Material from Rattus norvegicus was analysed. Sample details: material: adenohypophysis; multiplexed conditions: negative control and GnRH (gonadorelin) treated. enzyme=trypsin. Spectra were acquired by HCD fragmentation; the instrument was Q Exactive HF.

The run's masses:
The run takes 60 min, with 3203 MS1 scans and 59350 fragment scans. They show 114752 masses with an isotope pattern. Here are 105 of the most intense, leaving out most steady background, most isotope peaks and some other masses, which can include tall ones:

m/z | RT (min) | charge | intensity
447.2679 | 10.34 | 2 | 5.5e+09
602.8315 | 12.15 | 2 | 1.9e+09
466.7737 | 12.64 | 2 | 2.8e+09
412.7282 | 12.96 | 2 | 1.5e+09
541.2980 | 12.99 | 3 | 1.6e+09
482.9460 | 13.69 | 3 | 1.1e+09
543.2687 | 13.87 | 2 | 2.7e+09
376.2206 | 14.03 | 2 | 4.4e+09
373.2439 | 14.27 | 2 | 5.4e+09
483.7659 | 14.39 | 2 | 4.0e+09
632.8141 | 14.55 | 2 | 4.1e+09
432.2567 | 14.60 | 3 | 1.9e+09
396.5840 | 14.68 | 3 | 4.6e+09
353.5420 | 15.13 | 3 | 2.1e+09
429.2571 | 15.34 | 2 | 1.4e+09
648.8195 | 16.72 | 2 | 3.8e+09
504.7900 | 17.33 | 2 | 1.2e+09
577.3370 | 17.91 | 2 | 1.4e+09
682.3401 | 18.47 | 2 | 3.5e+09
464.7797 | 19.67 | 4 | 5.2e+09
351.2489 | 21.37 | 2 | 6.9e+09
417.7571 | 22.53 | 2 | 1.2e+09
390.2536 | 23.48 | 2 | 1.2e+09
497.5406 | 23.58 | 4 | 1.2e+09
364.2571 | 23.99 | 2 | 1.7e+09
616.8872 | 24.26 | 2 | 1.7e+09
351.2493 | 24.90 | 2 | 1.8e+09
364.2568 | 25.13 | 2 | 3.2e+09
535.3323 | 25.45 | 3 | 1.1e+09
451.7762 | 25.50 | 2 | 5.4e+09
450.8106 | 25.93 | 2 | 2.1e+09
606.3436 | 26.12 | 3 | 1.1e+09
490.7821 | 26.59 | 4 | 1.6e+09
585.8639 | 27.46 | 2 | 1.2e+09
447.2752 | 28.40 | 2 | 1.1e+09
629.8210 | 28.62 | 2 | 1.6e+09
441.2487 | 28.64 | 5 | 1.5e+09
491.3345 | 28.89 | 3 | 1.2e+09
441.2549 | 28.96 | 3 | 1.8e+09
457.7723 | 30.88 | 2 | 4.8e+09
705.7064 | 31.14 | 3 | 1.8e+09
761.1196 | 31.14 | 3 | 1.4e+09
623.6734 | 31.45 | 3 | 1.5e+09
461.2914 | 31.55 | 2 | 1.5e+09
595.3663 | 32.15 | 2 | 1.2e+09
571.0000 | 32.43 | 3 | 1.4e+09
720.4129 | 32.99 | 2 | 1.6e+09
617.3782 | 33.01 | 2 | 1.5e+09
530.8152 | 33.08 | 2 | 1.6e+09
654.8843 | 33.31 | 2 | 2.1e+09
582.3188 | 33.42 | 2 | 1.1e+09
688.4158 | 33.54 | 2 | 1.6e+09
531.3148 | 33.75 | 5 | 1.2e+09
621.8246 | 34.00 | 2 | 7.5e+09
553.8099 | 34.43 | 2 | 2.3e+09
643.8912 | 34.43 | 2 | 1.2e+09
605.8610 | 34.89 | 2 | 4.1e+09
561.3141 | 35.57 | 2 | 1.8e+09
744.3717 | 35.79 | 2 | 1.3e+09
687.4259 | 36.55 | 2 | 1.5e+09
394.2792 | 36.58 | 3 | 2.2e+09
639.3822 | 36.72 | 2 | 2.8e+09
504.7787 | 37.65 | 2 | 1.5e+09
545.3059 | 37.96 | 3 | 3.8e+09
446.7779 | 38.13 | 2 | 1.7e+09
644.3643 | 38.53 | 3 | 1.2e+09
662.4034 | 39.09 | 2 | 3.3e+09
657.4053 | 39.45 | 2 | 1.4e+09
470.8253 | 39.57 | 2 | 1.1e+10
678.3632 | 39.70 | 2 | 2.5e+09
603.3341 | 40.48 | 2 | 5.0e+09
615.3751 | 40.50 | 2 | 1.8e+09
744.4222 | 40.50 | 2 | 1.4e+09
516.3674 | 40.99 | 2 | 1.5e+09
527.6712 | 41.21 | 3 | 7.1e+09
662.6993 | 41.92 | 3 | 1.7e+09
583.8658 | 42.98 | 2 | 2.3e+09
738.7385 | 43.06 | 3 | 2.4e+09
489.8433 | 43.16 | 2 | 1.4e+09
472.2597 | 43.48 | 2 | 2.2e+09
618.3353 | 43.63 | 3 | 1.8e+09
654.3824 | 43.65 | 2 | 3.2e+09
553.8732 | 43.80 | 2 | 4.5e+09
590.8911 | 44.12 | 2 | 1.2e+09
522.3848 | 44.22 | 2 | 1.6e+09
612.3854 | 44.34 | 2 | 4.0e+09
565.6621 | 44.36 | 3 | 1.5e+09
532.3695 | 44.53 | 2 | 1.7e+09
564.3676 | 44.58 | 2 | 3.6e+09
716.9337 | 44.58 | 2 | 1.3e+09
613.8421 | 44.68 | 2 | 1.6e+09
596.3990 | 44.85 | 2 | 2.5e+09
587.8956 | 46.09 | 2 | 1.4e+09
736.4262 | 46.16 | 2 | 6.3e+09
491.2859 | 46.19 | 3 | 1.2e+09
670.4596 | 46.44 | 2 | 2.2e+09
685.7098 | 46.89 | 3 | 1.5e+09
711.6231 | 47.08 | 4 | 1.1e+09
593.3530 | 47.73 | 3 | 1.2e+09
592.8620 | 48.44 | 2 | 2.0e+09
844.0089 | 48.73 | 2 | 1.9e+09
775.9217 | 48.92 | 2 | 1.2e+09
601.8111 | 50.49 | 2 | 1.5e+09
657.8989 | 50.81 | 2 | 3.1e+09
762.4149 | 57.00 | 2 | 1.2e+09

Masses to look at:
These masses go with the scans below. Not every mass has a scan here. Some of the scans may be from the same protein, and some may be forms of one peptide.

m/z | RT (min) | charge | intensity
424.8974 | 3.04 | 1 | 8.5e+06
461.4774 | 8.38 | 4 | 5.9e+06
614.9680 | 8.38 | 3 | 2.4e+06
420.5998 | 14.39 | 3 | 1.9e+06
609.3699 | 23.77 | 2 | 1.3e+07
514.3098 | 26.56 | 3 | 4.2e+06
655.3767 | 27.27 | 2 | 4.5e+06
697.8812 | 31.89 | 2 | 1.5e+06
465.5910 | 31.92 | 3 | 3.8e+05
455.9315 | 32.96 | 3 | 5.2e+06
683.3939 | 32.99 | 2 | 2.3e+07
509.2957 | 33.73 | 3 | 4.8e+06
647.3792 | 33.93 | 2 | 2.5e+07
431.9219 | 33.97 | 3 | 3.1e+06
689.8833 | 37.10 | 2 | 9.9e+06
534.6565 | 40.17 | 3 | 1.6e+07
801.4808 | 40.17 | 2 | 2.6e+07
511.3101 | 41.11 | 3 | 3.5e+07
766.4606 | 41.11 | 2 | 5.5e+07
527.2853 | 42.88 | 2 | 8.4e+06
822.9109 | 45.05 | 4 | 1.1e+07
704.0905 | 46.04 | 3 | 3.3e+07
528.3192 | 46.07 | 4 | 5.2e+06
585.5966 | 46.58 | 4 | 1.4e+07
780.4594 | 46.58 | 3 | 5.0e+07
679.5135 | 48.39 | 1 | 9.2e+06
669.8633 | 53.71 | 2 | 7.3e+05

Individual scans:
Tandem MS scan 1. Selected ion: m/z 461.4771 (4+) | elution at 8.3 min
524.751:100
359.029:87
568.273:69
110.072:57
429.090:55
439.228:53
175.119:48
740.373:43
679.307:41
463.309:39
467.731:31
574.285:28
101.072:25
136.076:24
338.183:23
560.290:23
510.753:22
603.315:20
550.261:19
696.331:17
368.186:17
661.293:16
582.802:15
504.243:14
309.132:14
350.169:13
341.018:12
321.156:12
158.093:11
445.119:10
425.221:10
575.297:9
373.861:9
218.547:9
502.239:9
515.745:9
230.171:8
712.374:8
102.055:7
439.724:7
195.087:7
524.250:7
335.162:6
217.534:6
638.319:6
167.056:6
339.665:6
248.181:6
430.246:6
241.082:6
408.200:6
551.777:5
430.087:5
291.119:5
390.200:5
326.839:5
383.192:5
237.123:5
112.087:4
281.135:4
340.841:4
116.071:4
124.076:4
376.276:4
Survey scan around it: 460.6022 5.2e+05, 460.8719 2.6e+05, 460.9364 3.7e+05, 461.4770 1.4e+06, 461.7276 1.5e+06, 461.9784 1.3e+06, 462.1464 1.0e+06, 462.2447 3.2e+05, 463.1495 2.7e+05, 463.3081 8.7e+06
Sequence: [TMT6plex]-C[Carbamidomethyl]NVHHGNVQETYR, secure, 99%
From: G protein-activated inward rectifier potassium channel 4 (Kcnj5, P48548)
Matched peaks:
524.751 → b7(2+)
568.273 → y4
110.072 → imm. H
439.228 → y3
175.119 → y1
740.373 → b4
679.307 → y5-NH3
467.731 → b6(2+)
574.285 → b8(2+)
101.072 → imm. Q
136.076 → imm. Y
338.183 → y2
603.315 → b3
550.261 → y4-H2O
696.331 → y5
504.243 → b2
309.132 → HGN internal
350.169 → b7(3+)
321.156 → y2-NH3
158.093 → y1-NH3
515.745 → b7-H2O(2+)
230.171 → tag ion
712.374 → a4
102.055 → imm. E
195.087 → HG internal
638.319 → b9(2+)
339.665 → y5-H2O(2+)
408.200 → HGNV internal
390.200 → b1
383.192 → b8(3+)
112.087 → imm. R-NH3

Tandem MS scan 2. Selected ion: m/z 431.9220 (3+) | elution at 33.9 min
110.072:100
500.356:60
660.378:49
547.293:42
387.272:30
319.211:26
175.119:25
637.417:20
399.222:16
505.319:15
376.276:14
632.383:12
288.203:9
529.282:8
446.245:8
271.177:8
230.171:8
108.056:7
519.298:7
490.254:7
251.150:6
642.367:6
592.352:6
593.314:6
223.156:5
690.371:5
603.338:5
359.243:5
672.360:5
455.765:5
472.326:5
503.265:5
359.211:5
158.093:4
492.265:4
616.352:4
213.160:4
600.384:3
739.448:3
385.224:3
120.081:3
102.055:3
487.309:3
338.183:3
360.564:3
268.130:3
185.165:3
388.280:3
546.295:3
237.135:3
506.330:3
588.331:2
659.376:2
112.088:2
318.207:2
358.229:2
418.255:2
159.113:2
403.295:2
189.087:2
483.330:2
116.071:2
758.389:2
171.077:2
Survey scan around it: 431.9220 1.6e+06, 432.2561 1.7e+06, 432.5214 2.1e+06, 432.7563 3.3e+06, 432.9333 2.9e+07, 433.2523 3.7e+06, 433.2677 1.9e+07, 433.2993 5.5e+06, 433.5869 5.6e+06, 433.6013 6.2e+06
Sequence: [TMT6plex]-EMLSVEK[TMT6plex], probable, 90%
From: Structural maintenance of chromosomes protein 1A (Smc1a, Q9Z1M9)
Matched peaks:
505.319 → y2
376.276 → y1
230.171 → tag ion
490.254 → b2
690.371 → b4
603.338 → b3
672.360 → b4-H2O
359.211 → b1
102.055 → imm. E
487.309 → y2-H2O

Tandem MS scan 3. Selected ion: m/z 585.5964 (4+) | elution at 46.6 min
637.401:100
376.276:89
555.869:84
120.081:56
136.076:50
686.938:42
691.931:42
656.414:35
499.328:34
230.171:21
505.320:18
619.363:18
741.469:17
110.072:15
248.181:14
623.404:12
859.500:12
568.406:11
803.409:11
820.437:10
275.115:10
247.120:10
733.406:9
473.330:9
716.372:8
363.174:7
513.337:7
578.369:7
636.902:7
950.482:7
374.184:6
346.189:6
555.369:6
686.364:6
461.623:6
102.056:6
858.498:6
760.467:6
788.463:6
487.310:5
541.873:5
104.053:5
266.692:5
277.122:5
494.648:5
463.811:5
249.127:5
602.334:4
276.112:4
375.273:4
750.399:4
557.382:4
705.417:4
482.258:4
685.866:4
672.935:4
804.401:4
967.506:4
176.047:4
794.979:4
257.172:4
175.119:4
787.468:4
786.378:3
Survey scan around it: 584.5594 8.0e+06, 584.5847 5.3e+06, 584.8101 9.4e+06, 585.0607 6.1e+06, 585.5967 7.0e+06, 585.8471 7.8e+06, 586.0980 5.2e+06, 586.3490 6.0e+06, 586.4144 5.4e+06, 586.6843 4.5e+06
Sequence: [TMT6plex]-EK[TMT6plex]PLALYVFSNNEK[TMT6plex], secure, 99%
From: Aldehyde dehydrogenase, dimeric NADP-preferring (Aldh3a1, P11883)
Matched peaks:
637.401 → b7(2+)
376.276 → y1
555.869 → b6(2+)
120.081 → imm. F
136.076 → imm. Y
686.938 → b8(2+)
499.328 → b5(2+)
230.171 → tag ion
505.320 → y2
619.363 → y3
568.406 → K[TMT6plex]PL internal
803.409 → y5-NH3
820.437 → y5
733.406 → y4
950.482 → y6-NH3
102.056 → imm. E
760.467 → b9(2+)
487.310 → y2-H2O
463.811 → b4(2+)
602.334 → y3-NH3
967.506 → y6
794.979 → b10-H2O(2+)

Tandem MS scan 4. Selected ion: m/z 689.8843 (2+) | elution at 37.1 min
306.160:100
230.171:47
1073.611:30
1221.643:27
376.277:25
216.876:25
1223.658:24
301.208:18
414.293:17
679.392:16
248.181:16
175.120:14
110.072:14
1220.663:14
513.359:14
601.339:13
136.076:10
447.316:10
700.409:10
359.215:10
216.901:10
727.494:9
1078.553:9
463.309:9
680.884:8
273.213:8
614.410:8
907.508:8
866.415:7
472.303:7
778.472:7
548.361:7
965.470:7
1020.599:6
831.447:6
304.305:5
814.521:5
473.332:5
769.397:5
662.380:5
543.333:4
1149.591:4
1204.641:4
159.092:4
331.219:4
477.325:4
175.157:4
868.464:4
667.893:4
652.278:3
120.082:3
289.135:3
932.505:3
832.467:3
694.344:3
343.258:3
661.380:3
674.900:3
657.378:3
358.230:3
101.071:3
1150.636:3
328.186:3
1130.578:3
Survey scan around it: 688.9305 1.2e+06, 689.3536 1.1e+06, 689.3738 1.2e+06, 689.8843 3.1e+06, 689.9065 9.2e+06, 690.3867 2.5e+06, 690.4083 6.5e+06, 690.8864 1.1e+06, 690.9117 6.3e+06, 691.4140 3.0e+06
Sequence: [TMT6plex]-ALVTLSSGDMR, secure, 99%
From: Replication factor C subunit 5 (Rfc5, A0A9K3Y789)
Matched peaks:
306.160 → y2
230.171 → tag ion
1073.611 → b9
301.208 → b1
414.293 → b2
175.120 → y1
513.359 → b3
727.494 → b5
1078.553 → y10
680.884 → prec-H2O(2+)
273.213 → a1
614.410 → b4
866.415 → y8
965.470 → y9
814.521 → b6
1204.641 → b10
652.278 → y6
289.135 → y2-NH3

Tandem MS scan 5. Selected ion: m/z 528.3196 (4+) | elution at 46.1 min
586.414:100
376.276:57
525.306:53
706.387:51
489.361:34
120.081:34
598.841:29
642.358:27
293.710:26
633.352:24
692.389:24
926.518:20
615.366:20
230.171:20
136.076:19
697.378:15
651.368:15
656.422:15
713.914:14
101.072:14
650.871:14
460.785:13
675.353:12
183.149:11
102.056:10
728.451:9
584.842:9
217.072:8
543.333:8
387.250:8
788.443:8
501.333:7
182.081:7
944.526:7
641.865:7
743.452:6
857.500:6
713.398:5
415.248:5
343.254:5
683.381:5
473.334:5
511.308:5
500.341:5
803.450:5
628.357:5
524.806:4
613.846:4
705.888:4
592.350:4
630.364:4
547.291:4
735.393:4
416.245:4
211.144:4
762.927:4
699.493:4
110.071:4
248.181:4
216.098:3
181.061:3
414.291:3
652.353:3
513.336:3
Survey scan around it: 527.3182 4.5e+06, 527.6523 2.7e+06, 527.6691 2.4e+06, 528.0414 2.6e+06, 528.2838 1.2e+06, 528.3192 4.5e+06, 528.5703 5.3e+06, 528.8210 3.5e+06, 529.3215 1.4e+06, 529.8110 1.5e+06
Sequence: [TMT6plex]-GK[TMT6plex]EFEFSQLPLK[TMT6plex], secure, 99%
From: Signal recognition particle receptor subunit beta (Q7TP24)
Matched peaks:
586.414 → y3
376.276 → y1
525.306 → b5(2+)
706.387 → b8(2+)
489.361 → y2
120.081 → imm. F
598.841 → b6(2+)
642.358 → b7(2+)
293.710 → y3(2+)
633.352 → b7-H2O(2+)
230.171 → tag ion
697.378 → b8-H2O(2+)
101.072 → imm. Q
460.785 → b4(2+)
183.149 → LP-CO internal
102.056 → imm. E
387.250 → b3(2+)
211.144 → LP internal
762.927 → b9(2+)
699.493 → y4
216.098 → SQ internal

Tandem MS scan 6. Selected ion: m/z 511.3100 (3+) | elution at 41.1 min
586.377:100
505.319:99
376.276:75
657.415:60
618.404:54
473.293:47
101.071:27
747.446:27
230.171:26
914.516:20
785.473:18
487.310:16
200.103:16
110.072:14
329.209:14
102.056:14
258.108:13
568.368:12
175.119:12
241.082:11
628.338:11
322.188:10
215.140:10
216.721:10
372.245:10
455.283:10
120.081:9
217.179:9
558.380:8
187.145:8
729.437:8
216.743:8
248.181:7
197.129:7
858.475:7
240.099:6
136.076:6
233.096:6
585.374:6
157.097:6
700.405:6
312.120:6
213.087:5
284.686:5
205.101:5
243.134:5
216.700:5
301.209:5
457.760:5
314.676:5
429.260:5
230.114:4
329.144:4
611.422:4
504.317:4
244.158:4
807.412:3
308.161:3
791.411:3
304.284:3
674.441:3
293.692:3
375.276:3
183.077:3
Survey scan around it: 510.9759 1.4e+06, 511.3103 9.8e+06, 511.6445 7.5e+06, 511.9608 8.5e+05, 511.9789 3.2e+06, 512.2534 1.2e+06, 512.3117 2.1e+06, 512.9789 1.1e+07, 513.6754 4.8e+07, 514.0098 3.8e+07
Sequence: [TMT6plex]-AATLAQELEK[TMT6plex], secure, 99%
From: Structural maintenance of chromosomes protein 1A (Smc1a, Q9Z1M9)
Matched peaks:
586.377 → b4
505.319 → y2
376.276 → y1
657.415 → b5
618.404 → y3
473.293 → b3
101.071 → imm. Q
747.446 → y4
230.171 → tag ion
914.516 → b7
785.473 → b6
487.310 → y2-H2O
200.103 → AQ internal
102.056 → imm. E
258.108 → QE internal
568.368 → b4-H2O
215.140 → TL internal
372.245 → b2
455.283 → b3-H2O
558.380 → a4
187.145 → TL-CO internal
729.437 → y4-H2O
197.129 → TL-H2O internal
858.475 → y5-NH3
240.099 → QE-H2O internal
243.134 → EL internal
301.209 → b1
230.114 → QE-CO internal
329.144 → AQE internal
244.158 → y2-H2O(2+)

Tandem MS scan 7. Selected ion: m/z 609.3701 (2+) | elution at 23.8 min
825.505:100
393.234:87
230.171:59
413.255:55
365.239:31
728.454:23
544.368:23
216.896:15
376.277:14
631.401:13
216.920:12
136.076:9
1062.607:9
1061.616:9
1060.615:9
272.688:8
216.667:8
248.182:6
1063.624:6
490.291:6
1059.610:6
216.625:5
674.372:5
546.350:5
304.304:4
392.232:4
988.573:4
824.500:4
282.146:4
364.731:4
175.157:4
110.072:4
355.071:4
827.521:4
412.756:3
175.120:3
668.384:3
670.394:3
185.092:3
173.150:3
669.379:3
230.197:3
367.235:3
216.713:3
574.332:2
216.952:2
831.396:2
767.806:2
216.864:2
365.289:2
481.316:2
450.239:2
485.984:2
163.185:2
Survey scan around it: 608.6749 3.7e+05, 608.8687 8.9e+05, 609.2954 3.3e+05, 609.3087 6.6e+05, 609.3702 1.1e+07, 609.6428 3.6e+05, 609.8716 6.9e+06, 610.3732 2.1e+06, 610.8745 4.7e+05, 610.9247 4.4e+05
Sequence: [TMT6plex]-YPPSPAK[TMT6plex], probable, 95%
From: Aldehyde dehydrogenase, dimeric NADP-preferring (Aldh3a1, P11883)
Matched peaks:
825.505 → y6
393.234 → b1
230.171 → tag ion
413.255 → y6(2+)
365.239 → a1
728.454 → y5
544.368 → y3
376.277 → y1
631.401 → y4
136.076 → imm. Y
490.291 → b2
674.372 → b4
282.146 → PPS internal
364.731 → y5(2+)
185.092 → PS internal
450.239 → PPSPA internal

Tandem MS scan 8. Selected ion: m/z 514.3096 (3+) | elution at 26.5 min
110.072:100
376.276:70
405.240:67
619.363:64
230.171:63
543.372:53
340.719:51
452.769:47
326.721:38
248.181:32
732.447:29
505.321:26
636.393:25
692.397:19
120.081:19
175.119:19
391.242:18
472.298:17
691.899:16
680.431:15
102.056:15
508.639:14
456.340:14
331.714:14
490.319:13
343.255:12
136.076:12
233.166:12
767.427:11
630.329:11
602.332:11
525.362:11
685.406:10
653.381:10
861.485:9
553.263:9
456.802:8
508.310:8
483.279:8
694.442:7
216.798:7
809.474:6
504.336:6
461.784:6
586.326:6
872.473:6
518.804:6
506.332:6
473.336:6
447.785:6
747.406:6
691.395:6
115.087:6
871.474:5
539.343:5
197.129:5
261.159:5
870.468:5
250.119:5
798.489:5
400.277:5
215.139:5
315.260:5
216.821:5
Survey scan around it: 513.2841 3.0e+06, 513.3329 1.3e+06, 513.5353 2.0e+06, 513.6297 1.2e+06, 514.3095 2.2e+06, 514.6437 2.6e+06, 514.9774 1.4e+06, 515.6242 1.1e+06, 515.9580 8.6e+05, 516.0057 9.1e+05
Sequence: [TMT6plex]-IISHEINEK[TMT6plex], secure, 99%
From: G protein-activated inward rectifier potassium channel 4 (Kcnj5, P48548)
Matched peaks:
110.072 → imm. H
376.276 → y1
405.240 → b5(2+)
619.363 → y3
230.171 → tag ion
543.372 → b3
340.719 → b4(2+)
732.447 → y4
505.321 → y2
680.431 → b4
102.056 → imm. E
508.639 → prec-NH3(3+)
456.340 → b2
331.714 → b4-H2O(2+)
343.255 → b1
602.332 → y3-NH3
525.362 → b3-H2O
861.485 → y5
508.310 → prec-H2O(3+)
809.474 → b5
461.784 → b6(2+)
518.804 → b7(2+)
315.260 → a1

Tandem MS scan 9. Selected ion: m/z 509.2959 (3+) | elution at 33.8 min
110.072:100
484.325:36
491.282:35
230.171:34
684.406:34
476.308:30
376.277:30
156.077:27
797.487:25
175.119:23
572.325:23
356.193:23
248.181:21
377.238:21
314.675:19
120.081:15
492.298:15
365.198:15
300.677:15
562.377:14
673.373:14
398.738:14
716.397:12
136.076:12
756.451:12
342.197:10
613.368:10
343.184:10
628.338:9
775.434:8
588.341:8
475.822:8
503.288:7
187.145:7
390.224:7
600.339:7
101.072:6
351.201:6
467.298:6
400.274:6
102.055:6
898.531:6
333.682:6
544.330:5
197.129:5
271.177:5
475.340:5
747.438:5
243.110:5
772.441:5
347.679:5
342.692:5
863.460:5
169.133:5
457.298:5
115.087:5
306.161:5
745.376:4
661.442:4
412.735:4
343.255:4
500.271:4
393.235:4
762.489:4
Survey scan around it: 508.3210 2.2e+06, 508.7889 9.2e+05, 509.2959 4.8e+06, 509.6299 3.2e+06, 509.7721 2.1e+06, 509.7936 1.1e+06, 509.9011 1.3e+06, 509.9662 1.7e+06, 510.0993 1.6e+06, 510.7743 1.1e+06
Sequence: [TMT6plex]-FNHTLAEPVLR, secure, 99%
From: Chromodomain-helicase-DNA-binding protein 6 (Chd6, D3ZA12)
Matched peaks:
110.072 → imm. H
484.325 → y4
491.282 → b2
230.171 → tag ion
684.406 → y6
797.487 → y7
175.119 → y1
356.193 → b4-H2O(2+)
377.238 → b1
314.675 → b3(2+)
120.081 → imm. F
365.198 → b4(2+)
613.368 → y5
628.338 → b3
503.288 → prec-H2O(3+)
467.298 → y4-NH3
102.055 → imm. E
898.531 → y8
197.129 → PV internal
271.177 → y2-NH3
169.133 → PV-CO internal
306.161 → b3-NH3(2+)
412.735 → b5-H2O(2+)

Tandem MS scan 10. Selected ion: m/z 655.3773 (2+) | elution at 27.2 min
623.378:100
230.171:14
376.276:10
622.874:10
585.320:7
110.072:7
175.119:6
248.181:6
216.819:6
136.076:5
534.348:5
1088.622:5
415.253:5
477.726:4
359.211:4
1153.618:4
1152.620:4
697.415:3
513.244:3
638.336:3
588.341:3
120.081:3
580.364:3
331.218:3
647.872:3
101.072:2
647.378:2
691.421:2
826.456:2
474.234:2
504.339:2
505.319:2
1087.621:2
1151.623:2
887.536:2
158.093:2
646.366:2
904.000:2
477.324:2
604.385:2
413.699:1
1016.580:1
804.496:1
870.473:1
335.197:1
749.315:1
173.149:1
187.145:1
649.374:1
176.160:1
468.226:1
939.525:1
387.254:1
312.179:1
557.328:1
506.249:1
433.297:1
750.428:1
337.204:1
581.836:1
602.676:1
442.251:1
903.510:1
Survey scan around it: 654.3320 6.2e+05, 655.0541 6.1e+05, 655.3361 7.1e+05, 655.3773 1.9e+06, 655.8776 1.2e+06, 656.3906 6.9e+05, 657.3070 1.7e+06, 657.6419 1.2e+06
Compared with scan 2, the neutral mass is about 16.00 Da heavier. Recurring here: scan 2's b1, y1 and y2. Moved by the same mass: that scan's b2 to 506.249.
Sequence: [TMT6plex]-EM[Oxidation]LSVEK[TMT6plex], probable, 90%
From: Structural maintenance of chromosomes protein 1A (Smc1a, Q9Z1M9)
Matched peaks:
623.378 → prec-CH4SO(2+)
230.171 → tag ion
376.276 → y1
359.211 → b1
331.218 → a1
691.421 → y4
505.319 → y2
887.536 → y6-CH4SO
646.366 → prec-H2O(2+)
604.385 → y3
870.473 → b6-CH4SO
506.249 → b2
442.251 → b2-CH4SO

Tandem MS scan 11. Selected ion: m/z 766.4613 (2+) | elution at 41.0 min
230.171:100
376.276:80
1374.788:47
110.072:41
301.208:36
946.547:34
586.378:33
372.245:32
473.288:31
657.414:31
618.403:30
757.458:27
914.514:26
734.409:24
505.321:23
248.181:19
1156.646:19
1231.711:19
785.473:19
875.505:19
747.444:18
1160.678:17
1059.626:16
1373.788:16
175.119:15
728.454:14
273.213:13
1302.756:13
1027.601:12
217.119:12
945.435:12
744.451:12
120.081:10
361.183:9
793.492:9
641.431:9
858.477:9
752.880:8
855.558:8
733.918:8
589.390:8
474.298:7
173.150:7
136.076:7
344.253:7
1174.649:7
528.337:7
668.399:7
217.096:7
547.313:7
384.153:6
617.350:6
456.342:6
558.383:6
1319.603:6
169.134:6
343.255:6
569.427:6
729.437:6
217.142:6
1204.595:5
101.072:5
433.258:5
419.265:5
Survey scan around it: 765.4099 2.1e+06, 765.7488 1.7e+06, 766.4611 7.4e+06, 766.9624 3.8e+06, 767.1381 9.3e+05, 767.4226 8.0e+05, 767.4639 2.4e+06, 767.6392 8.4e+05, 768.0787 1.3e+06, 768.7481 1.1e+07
The same neutral mass as scan 6, in a different charge state and at about the same time. Shared peaks include scan 6's b4, b5, b6, b7, y1, y2, y3 and y4.
Sequence: [TMT6plex]-AATLAQELEK[TMT6plex], secure, 99%
From: Structural maintenance of chromosomes protein 1A (Smc1a, Q9Z1M9)
Matched peaks:
230.171 → tag ion
376.276 → y1
301.208 → b1
946.547 → y6
586.378 → b4
372.245 → b2
473.288 → b3
657.414 → b5
618.403 → y3
757.458 → prec-H2O(2+)
914.514 → b7
505.321 → y2
1156.646 → b9
1231.711 → y9
785.473 → b6
875.505 → y5
747.444 → y4
1160.678 → y8
1059.626 → y7
273.213 → a1
1027.601 → b8
858.477 → y5-NH3
344.253 → a2
558.383 → a4
729.437 → y4-H2O
101.072 → imm. Q

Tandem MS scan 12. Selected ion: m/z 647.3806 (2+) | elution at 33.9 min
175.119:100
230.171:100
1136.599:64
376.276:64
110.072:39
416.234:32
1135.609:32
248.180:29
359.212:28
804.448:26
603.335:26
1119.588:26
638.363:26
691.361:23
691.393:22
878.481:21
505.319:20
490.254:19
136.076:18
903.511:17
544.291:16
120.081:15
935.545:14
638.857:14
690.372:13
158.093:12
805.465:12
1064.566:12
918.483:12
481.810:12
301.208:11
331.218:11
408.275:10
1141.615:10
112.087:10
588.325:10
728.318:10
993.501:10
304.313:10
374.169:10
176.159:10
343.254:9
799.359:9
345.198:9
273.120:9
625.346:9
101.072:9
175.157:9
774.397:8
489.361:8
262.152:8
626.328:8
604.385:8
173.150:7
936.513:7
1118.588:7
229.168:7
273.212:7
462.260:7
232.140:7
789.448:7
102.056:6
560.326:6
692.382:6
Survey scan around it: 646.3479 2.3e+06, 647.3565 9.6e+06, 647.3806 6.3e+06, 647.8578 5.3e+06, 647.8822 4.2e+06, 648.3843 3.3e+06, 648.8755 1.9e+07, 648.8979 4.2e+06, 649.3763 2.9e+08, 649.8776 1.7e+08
Same neutral mass as scan 2, in a different charge state and at about the same time. Recurring here: scan 2's b1, b2, b3, b4, y1 and y2.
Sequence: [TMT6plex]-EMLSVEK[TMT6plex], secure, 99%
From: Structural maintenance of chromosomes protein 1A (Smc1a, Q9Z1M9)
Matched peaks:
230.171 → tag ion
376.276 → y1
359.212 → b1
603.335 → b3
505.319 → y2
490.254 → b2
935.545 → y6
638.857 → prec-NH3(2+)
690.372 → b4
918.483 → b6
331.218 → a1
604.385 → y3
462.260 → a2
789.448 → b5
102.056 → imm. E
Probable second peptide in the scan: [TMT6plex]-ADQFLVTDR, charge 2, m/z 647.36; its peaks: y1 175.119, b2 416.234, b3 544.291, b4 691.361, b5 804.448, b6 903.511, y8 993.501, b8 1119.588

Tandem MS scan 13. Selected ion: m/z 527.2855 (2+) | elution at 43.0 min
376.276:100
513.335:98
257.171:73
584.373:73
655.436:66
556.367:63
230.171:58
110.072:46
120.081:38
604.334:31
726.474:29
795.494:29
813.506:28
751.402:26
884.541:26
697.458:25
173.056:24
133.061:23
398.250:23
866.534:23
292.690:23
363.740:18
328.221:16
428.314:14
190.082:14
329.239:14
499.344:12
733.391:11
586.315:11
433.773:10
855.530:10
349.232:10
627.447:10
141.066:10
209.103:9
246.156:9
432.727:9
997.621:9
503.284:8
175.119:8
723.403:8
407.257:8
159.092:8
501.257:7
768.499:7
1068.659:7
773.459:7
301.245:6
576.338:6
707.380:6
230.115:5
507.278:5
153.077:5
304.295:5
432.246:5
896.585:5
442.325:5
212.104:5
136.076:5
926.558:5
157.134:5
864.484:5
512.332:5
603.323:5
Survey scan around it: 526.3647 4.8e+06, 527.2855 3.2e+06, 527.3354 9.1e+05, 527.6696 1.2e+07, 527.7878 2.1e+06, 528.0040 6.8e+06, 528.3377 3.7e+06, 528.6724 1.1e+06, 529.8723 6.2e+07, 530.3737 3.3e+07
Sequence: no reliable match
Seems to contain ions of: [TMT6plex]-VVAGVASALAHK[TMT6plex], charge 3, m/z 527.67; its peaks: y1 376.276, b3 499.344, y2 513.335, b4 556.367, y3 584.373, b5 655.436, y4 697.458, b6 726.474, b7 813.506, y6 855.530, b8 884.541, y7 926.558, b9 997.621, b10 1068.659

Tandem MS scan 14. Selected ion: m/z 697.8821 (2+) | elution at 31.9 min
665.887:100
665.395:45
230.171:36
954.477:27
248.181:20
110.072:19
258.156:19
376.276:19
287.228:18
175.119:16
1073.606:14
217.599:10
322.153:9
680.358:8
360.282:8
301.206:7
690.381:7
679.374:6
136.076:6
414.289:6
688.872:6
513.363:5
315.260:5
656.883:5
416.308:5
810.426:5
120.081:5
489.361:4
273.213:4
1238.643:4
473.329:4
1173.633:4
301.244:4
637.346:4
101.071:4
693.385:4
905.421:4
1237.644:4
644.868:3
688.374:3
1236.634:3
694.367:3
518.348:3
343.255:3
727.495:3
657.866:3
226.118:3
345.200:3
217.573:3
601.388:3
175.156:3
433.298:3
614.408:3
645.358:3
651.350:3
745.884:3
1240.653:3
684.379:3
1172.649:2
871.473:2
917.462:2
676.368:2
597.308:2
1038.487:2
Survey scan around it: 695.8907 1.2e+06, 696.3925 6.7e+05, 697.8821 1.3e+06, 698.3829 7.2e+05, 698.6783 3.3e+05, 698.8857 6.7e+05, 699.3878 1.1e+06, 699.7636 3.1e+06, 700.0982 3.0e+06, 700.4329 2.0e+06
Relative to scan 4, this peptide measures about 16.00 Da heavier. Recurring here: scan 4's b1, b2, b3, b4, b5, b9 and y1. Moved by the same mass: scan 4's y2 to 322.153.
Sequence: [TMT6plex]-ALVTLSSGDM[Oxidation]R, probable, 90%
From: Replication factor C subunit 5 (Rfc5, A0A9K3Y789)
Matched peaks:
230.171 → tag ion
258.156 → y2-CH4SO
175.119 → y1
1073.606 → b9
322.153 → y2
301.206 → b1
414.289 → b2
688.872 → prec-H2O(2+)
513.363 → b3
273.213 → a1
727.495 → b5
614.408 → b4

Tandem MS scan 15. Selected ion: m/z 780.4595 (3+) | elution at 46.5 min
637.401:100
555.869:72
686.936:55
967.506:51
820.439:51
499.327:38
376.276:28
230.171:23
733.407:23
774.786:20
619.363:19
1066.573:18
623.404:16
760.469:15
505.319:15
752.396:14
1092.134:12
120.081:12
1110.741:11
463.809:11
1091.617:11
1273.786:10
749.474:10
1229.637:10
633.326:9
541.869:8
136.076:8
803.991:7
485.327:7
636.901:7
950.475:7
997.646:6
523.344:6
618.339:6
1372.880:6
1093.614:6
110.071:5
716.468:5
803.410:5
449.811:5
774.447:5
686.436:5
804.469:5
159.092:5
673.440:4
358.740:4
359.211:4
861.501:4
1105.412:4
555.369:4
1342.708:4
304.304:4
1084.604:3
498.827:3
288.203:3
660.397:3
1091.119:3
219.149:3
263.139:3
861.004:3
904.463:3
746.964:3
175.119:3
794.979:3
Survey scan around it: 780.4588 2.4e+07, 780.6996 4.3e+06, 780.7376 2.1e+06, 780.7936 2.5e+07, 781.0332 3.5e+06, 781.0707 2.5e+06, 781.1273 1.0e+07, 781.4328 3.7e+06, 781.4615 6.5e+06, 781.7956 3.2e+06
The same neutral mass as scan 3, at another charge and at about the same time. Shared peaks include that scan's b8(2+), b9(2+), y1, y2, y3, y4, y5 and y6.
Sequence: [TMT6plex]-EK[TMT6plex]PLALYVFSNNEK[TMT6plex], secure, 99%
From: Aldehyde dehydrogenase, dimeric NADP-preferring (Aldh3a1, P11883)
Matched peaks:
637.401 → b7(2+)
555.869 → b6(2+)
686.936 → b8(2+)
967.506 → y6
820.439 → y5
499.327 → b5(2+)
376.276 → y1
230.171 → tag ion
733.407 → y4
774.786 → prec-NH3(3+)
619.363 → y3
1066.573 → y7
760.469 → b9(2+)
505.319 → y2
120.081 → imm. F
463.809 → b4(2+)
1273.786 → b7
1229.637 → y8
136.076 → imm. Y
803.991 → b10(2+)
950.475 → y6-NH3
997.646 → b5
716.468 → b2
803.410 → y5-NH3
358.740 → b2(2+)
359.211 → b1
861.501 → b11(2+) iso1
263.139 → YV internal
861.004 → b11(2+)
794.979 → b10-H2O(2+)

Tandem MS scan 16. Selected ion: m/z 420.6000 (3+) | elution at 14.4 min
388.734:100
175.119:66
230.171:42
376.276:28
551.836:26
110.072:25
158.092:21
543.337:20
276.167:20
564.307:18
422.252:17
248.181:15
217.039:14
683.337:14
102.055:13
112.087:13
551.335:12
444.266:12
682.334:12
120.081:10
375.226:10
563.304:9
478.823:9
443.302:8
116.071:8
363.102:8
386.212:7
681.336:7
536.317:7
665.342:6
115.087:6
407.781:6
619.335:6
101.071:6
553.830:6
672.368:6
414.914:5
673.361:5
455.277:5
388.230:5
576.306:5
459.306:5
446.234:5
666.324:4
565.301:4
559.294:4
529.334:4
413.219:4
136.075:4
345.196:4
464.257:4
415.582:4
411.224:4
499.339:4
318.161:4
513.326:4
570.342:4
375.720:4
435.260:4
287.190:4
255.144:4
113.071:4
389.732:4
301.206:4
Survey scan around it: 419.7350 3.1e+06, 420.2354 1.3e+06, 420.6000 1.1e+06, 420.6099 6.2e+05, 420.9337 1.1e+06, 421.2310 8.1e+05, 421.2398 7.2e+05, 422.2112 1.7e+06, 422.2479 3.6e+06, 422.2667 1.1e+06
Sequence: [TMT6plex]-K[TMT6plex]NIAAER, probable, 95%
From: Structural maintenance of chromosomes protein 1A (Smc1a, Q9Z1M9)
Matched peaks:
175.119 → y1
230.171 → tag ion
158.092 → y1-NH3
543.337 → b6(2+)
102.055 → imm. E
112.087 → imm. R-NH3
478.823 → b5(2+)
443.302 → b4(2+)
407.781 → b3(2+)
673.361 → y6
446.234 → y4

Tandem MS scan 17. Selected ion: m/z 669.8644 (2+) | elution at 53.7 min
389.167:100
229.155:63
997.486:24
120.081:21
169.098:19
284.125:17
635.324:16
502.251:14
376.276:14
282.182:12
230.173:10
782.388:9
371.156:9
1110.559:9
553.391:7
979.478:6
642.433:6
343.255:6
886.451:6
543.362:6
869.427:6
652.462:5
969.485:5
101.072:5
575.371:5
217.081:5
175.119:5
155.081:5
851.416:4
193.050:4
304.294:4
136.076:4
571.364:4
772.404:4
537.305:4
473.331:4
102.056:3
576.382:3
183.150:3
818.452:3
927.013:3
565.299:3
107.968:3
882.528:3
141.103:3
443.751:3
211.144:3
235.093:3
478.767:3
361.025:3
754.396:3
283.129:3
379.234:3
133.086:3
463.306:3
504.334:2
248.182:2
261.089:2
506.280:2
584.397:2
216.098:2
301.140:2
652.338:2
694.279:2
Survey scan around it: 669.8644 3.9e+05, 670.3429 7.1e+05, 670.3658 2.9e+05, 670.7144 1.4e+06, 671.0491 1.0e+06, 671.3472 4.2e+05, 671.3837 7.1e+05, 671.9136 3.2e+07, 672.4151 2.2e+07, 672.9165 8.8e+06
Sequence: [TMT6plex]-EFEFSQLPL, secure, 99%
From: Signal recognition particle receptor subunit beta (Q7TP24)
Matched peaks:
229.155 → y2
997.486 → b6
120.081 → imm. F
635.324 → b3
782.388 → b4
1110.559 → b7
979.478 → b6-H2O
869.427 → b5
969.485 → a6
101.072 → imm. Q
851.416 → b5-H2O
102.056 → imm. E
211.144 → y2-H2O
754.396 → a4
506.280 → b2

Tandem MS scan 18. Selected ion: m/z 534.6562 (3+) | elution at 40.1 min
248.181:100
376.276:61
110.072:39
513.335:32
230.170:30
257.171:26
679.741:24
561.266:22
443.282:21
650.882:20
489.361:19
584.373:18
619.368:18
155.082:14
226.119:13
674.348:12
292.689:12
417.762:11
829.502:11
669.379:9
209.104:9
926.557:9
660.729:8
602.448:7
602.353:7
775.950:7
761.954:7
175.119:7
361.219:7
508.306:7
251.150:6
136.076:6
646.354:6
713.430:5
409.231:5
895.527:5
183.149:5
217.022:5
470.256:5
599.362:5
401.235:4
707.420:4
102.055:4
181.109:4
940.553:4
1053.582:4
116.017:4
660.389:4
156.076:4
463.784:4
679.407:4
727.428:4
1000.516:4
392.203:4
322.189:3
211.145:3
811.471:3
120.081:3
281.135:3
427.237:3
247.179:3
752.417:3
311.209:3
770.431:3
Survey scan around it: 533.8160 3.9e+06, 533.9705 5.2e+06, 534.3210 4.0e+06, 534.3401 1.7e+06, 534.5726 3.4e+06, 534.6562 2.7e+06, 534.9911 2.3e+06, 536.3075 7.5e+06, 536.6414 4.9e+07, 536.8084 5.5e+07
Sequence: [TMT6plex]-GGVPETTELLK[TMT6plex], secure, 99%
From: Aldehyde dehydrogenase, dimeric NADP-preferring (Aldh3a1, P11883)
Matched peaks:
376.276 → y1
230.170 → tag ion
443.282 → b3
489.361 → y2
669.379 → b5
602.448 → y3
102.055 → imm. E
1000.516 → b8
752.417 → b6-H2O
770.431 → b6

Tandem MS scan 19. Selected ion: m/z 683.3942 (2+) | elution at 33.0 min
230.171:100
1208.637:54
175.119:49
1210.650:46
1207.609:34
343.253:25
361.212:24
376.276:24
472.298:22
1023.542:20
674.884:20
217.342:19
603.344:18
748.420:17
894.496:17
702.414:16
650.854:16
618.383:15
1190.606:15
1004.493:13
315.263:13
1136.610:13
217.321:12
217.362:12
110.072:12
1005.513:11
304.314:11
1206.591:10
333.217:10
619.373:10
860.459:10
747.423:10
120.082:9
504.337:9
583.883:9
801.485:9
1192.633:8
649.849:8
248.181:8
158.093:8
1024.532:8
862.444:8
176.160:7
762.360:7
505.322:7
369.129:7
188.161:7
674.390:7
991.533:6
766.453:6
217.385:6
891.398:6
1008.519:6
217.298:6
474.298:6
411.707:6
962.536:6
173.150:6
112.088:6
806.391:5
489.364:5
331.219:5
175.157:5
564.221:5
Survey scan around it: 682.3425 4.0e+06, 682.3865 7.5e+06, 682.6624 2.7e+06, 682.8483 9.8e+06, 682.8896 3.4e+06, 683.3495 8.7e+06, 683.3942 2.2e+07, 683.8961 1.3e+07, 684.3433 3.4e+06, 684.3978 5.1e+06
Sequence: [TMT6plex]-LEFENQK[TMT6plex], secure, 99%
From: Structural maintenance of chromosomes protein 1A (Smc1a, Q9Z1M9)
Matched peaks:
230.171 → tag ion
343.253 → b1
376.276 → y1
472.298 → b2
1023.542 → y6
674.884 → prec-NH3(2+)
748.420 → b4
894.496 → y5
618.383 → y3
315.263 → a1
1005.513 → y6-H2O
619.373 → b3
747.423 → y4
120.082 → imm. F
504.337 → y2
862.444 → b5
674.390 → prec-H2O(2+)

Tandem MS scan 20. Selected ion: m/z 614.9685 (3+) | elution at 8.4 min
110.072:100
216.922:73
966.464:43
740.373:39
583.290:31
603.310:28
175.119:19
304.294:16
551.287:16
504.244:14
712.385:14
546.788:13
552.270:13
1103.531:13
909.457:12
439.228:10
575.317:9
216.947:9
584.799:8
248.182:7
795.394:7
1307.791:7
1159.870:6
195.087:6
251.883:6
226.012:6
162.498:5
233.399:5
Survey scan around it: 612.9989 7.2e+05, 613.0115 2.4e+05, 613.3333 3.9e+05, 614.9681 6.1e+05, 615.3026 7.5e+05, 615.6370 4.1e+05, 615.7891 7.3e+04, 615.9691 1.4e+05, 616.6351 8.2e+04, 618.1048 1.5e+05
Same neutral mass as scan 1, in a different charge state and at about the same time. Shared peaks include that scan's b2, b3, b4, y1 and y3.
Sequence: [TMT6plex]-C[Carbamidomethyl]NVHHGNVQETYR, secure, 99%
From: G protein-activated inward rectifier potassium channel 4 (Kcnj5, P48548)
Matched peaks:
110.072 → imm. H
966.464 → y8
740.373 → b4
603.310 → b3
175.119 → y1
504.244 → b2
552.270 → y9(2+)
1103.531 → y9
909.457 → y7
439.228 → y3
575.317 → a3
795.394 → y6
195.087 → HG internal

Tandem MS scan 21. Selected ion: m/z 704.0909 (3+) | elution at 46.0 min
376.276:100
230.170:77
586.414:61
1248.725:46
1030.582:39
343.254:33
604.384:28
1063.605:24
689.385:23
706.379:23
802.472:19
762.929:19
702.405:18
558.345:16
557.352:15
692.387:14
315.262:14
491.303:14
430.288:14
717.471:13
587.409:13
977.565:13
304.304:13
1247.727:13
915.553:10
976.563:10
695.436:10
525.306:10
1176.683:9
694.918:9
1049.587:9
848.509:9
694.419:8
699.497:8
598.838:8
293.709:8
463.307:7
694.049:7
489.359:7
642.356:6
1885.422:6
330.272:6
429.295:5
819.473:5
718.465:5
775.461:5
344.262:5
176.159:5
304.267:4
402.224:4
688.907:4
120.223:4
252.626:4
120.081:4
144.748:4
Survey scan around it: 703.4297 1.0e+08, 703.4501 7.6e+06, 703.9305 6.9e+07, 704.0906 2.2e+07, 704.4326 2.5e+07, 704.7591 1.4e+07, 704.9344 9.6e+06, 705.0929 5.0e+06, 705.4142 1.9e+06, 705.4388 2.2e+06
The same neutral mass as scan 5, in a different charge state and at about the same time. Shared peaks include that scan's b7(2+), b8(2+), b9(2+), y1, y2, y3, y3(2+) and y4.
Sequence: [TMT6plex]-GK[TMT6plex]EFEFSQLPLK[TMT6plex], secure, 99%
From: Signal recognition particle receptor subunit beta (Q7TP24)
Matched peaks:
376.276 → y1
230.170 → tag ion
586.414 → y3
706.379 → b8(2+)
762.929 → b9(2+)
525.306 → b5(2+)
699.497 → y4
598.838 → b6(2+)
293.709 → y3(2+)
489.359 → y2
642.356 → b7(2+)
120.081 → imm. F

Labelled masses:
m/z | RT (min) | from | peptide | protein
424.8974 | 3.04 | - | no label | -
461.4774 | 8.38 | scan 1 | [TMT6plex]-C[Carbamidomethyl]NVHHGNVQETYR | Kcnj5
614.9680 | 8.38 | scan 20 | [TMT6plex]-C[Carbamidomethyl]NVHHGNVQETYR | Kcnj5
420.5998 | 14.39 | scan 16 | [TMT6plex]-K[TMT6plex]NIAAER | Smc1a
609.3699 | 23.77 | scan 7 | [TMT6plex]-YPPSPAK[TMT6plex] | Aldh3a1
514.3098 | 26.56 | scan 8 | [TMT6plex]-IISHEINEK[TMT6plex] | Kcnj5
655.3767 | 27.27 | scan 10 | [TMT6plex]-EM[Oxidation]LSVEK[TMT6plex] | Smc1a
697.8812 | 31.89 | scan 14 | [TMT6plex]-ALVTLSSGDM[Oxidation]R | Rfc5
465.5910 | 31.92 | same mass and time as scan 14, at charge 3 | [TMT6plex]-ALVTLSSGDM[Oxidation]R | Rfc5
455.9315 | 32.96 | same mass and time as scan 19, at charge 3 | [TMT6plex]-LEFENQK[TMT6plex] | Smc1a
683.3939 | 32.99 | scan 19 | [TMT6plex]-LEFENQK[TMT6plex] | Smc1a
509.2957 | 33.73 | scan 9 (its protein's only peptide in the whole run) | [TMT6plex]-FNHTLAEPVLR | Chd6 (rests on one peptide)
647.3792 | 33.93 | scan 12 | [TMT6plex]-EMLSVEK[TMT6plex] | Smc1a
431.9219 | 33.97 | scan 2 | [TMT6plex]-EMLSVEK[TMT6plex] | Smc1a
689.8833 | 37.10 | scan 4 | [TMT6plex]-ALVTLSSGDMR | Rfc5
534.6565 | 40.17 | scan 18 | [TMT6plex]-GGVPETTELLK[TMT6plex] | Aldh3a1
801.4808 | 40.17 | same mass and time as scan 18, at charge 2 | [TMT6plex]-GGVPETTELLK[TMT6plex] | Aldh3a1
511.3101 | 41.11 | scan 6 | [TMT6plex]-AATLAQELEK[TMT6plex] | Smc1a
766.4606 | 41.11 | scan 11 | [TMT6plex]-AATLAQELEK[TMT6plex] | Smc1a
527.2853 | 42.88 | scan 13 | no label | -
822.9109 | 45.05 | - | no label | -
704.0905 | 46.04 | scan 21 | [TMT6plex]-GK[TMT6plex]EFEFSQLPLK[TMT6plex] | Signal recognition particle receptor subunit beta (Q7TP24)
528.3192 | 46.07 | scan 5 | [TMT6plex]-GK[TMT6plex]EFEFSQLPLK[TMT6plex] | Signal recognition particle receptor subunit beta (Q7TP24)
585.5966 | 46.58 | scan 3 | [TMT6plex]-EK[TMT6plex]PLALYVFSNNEK[TMT6plex] | Aldh3a1
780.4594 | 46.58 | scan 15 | [TMT6plex]-EK[TMT6plex]PLALYVFSNNEK[TMT6plex] | Aldh3a1
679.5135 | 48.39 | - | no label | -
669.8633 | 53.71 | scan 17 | [TMT6plex]-EFEFSQLPL | Signal recognition particle receptor subunit beta (Q7TP24)

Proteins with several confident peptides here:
- Scans 1, 8 and 20: 2 peptides of G protein-activated inward rectifier potassium channel 4 (Kcnj5, P48548). These scans cover residues 60-72 and 275-283 of its 419 residues.
- Scans 2, 6, 10, 11, 12, 16 and 19: 4 peptides of Structural maintenance of chromosomes protein 1A (Smc1a, Q9Z1M9). These scans cover residues 190-196, 339-345, 386-395 and 808-814 of its 1233 residues.
- Scans 3, 7, 15 and 18: 3 peptides of Aldehyde dehydrogenase, dimeric NADP-preferring (Aldh3a1, P11883). These scans cover residues 168-178, 359-372 and 443-449 of its 453 residues.
- Scans 5, 17 and 21: 2 peptides of Signal recognition particle receptor subunit beta (Q7TP24). These scans cover residues 938-949 of its 980 residues.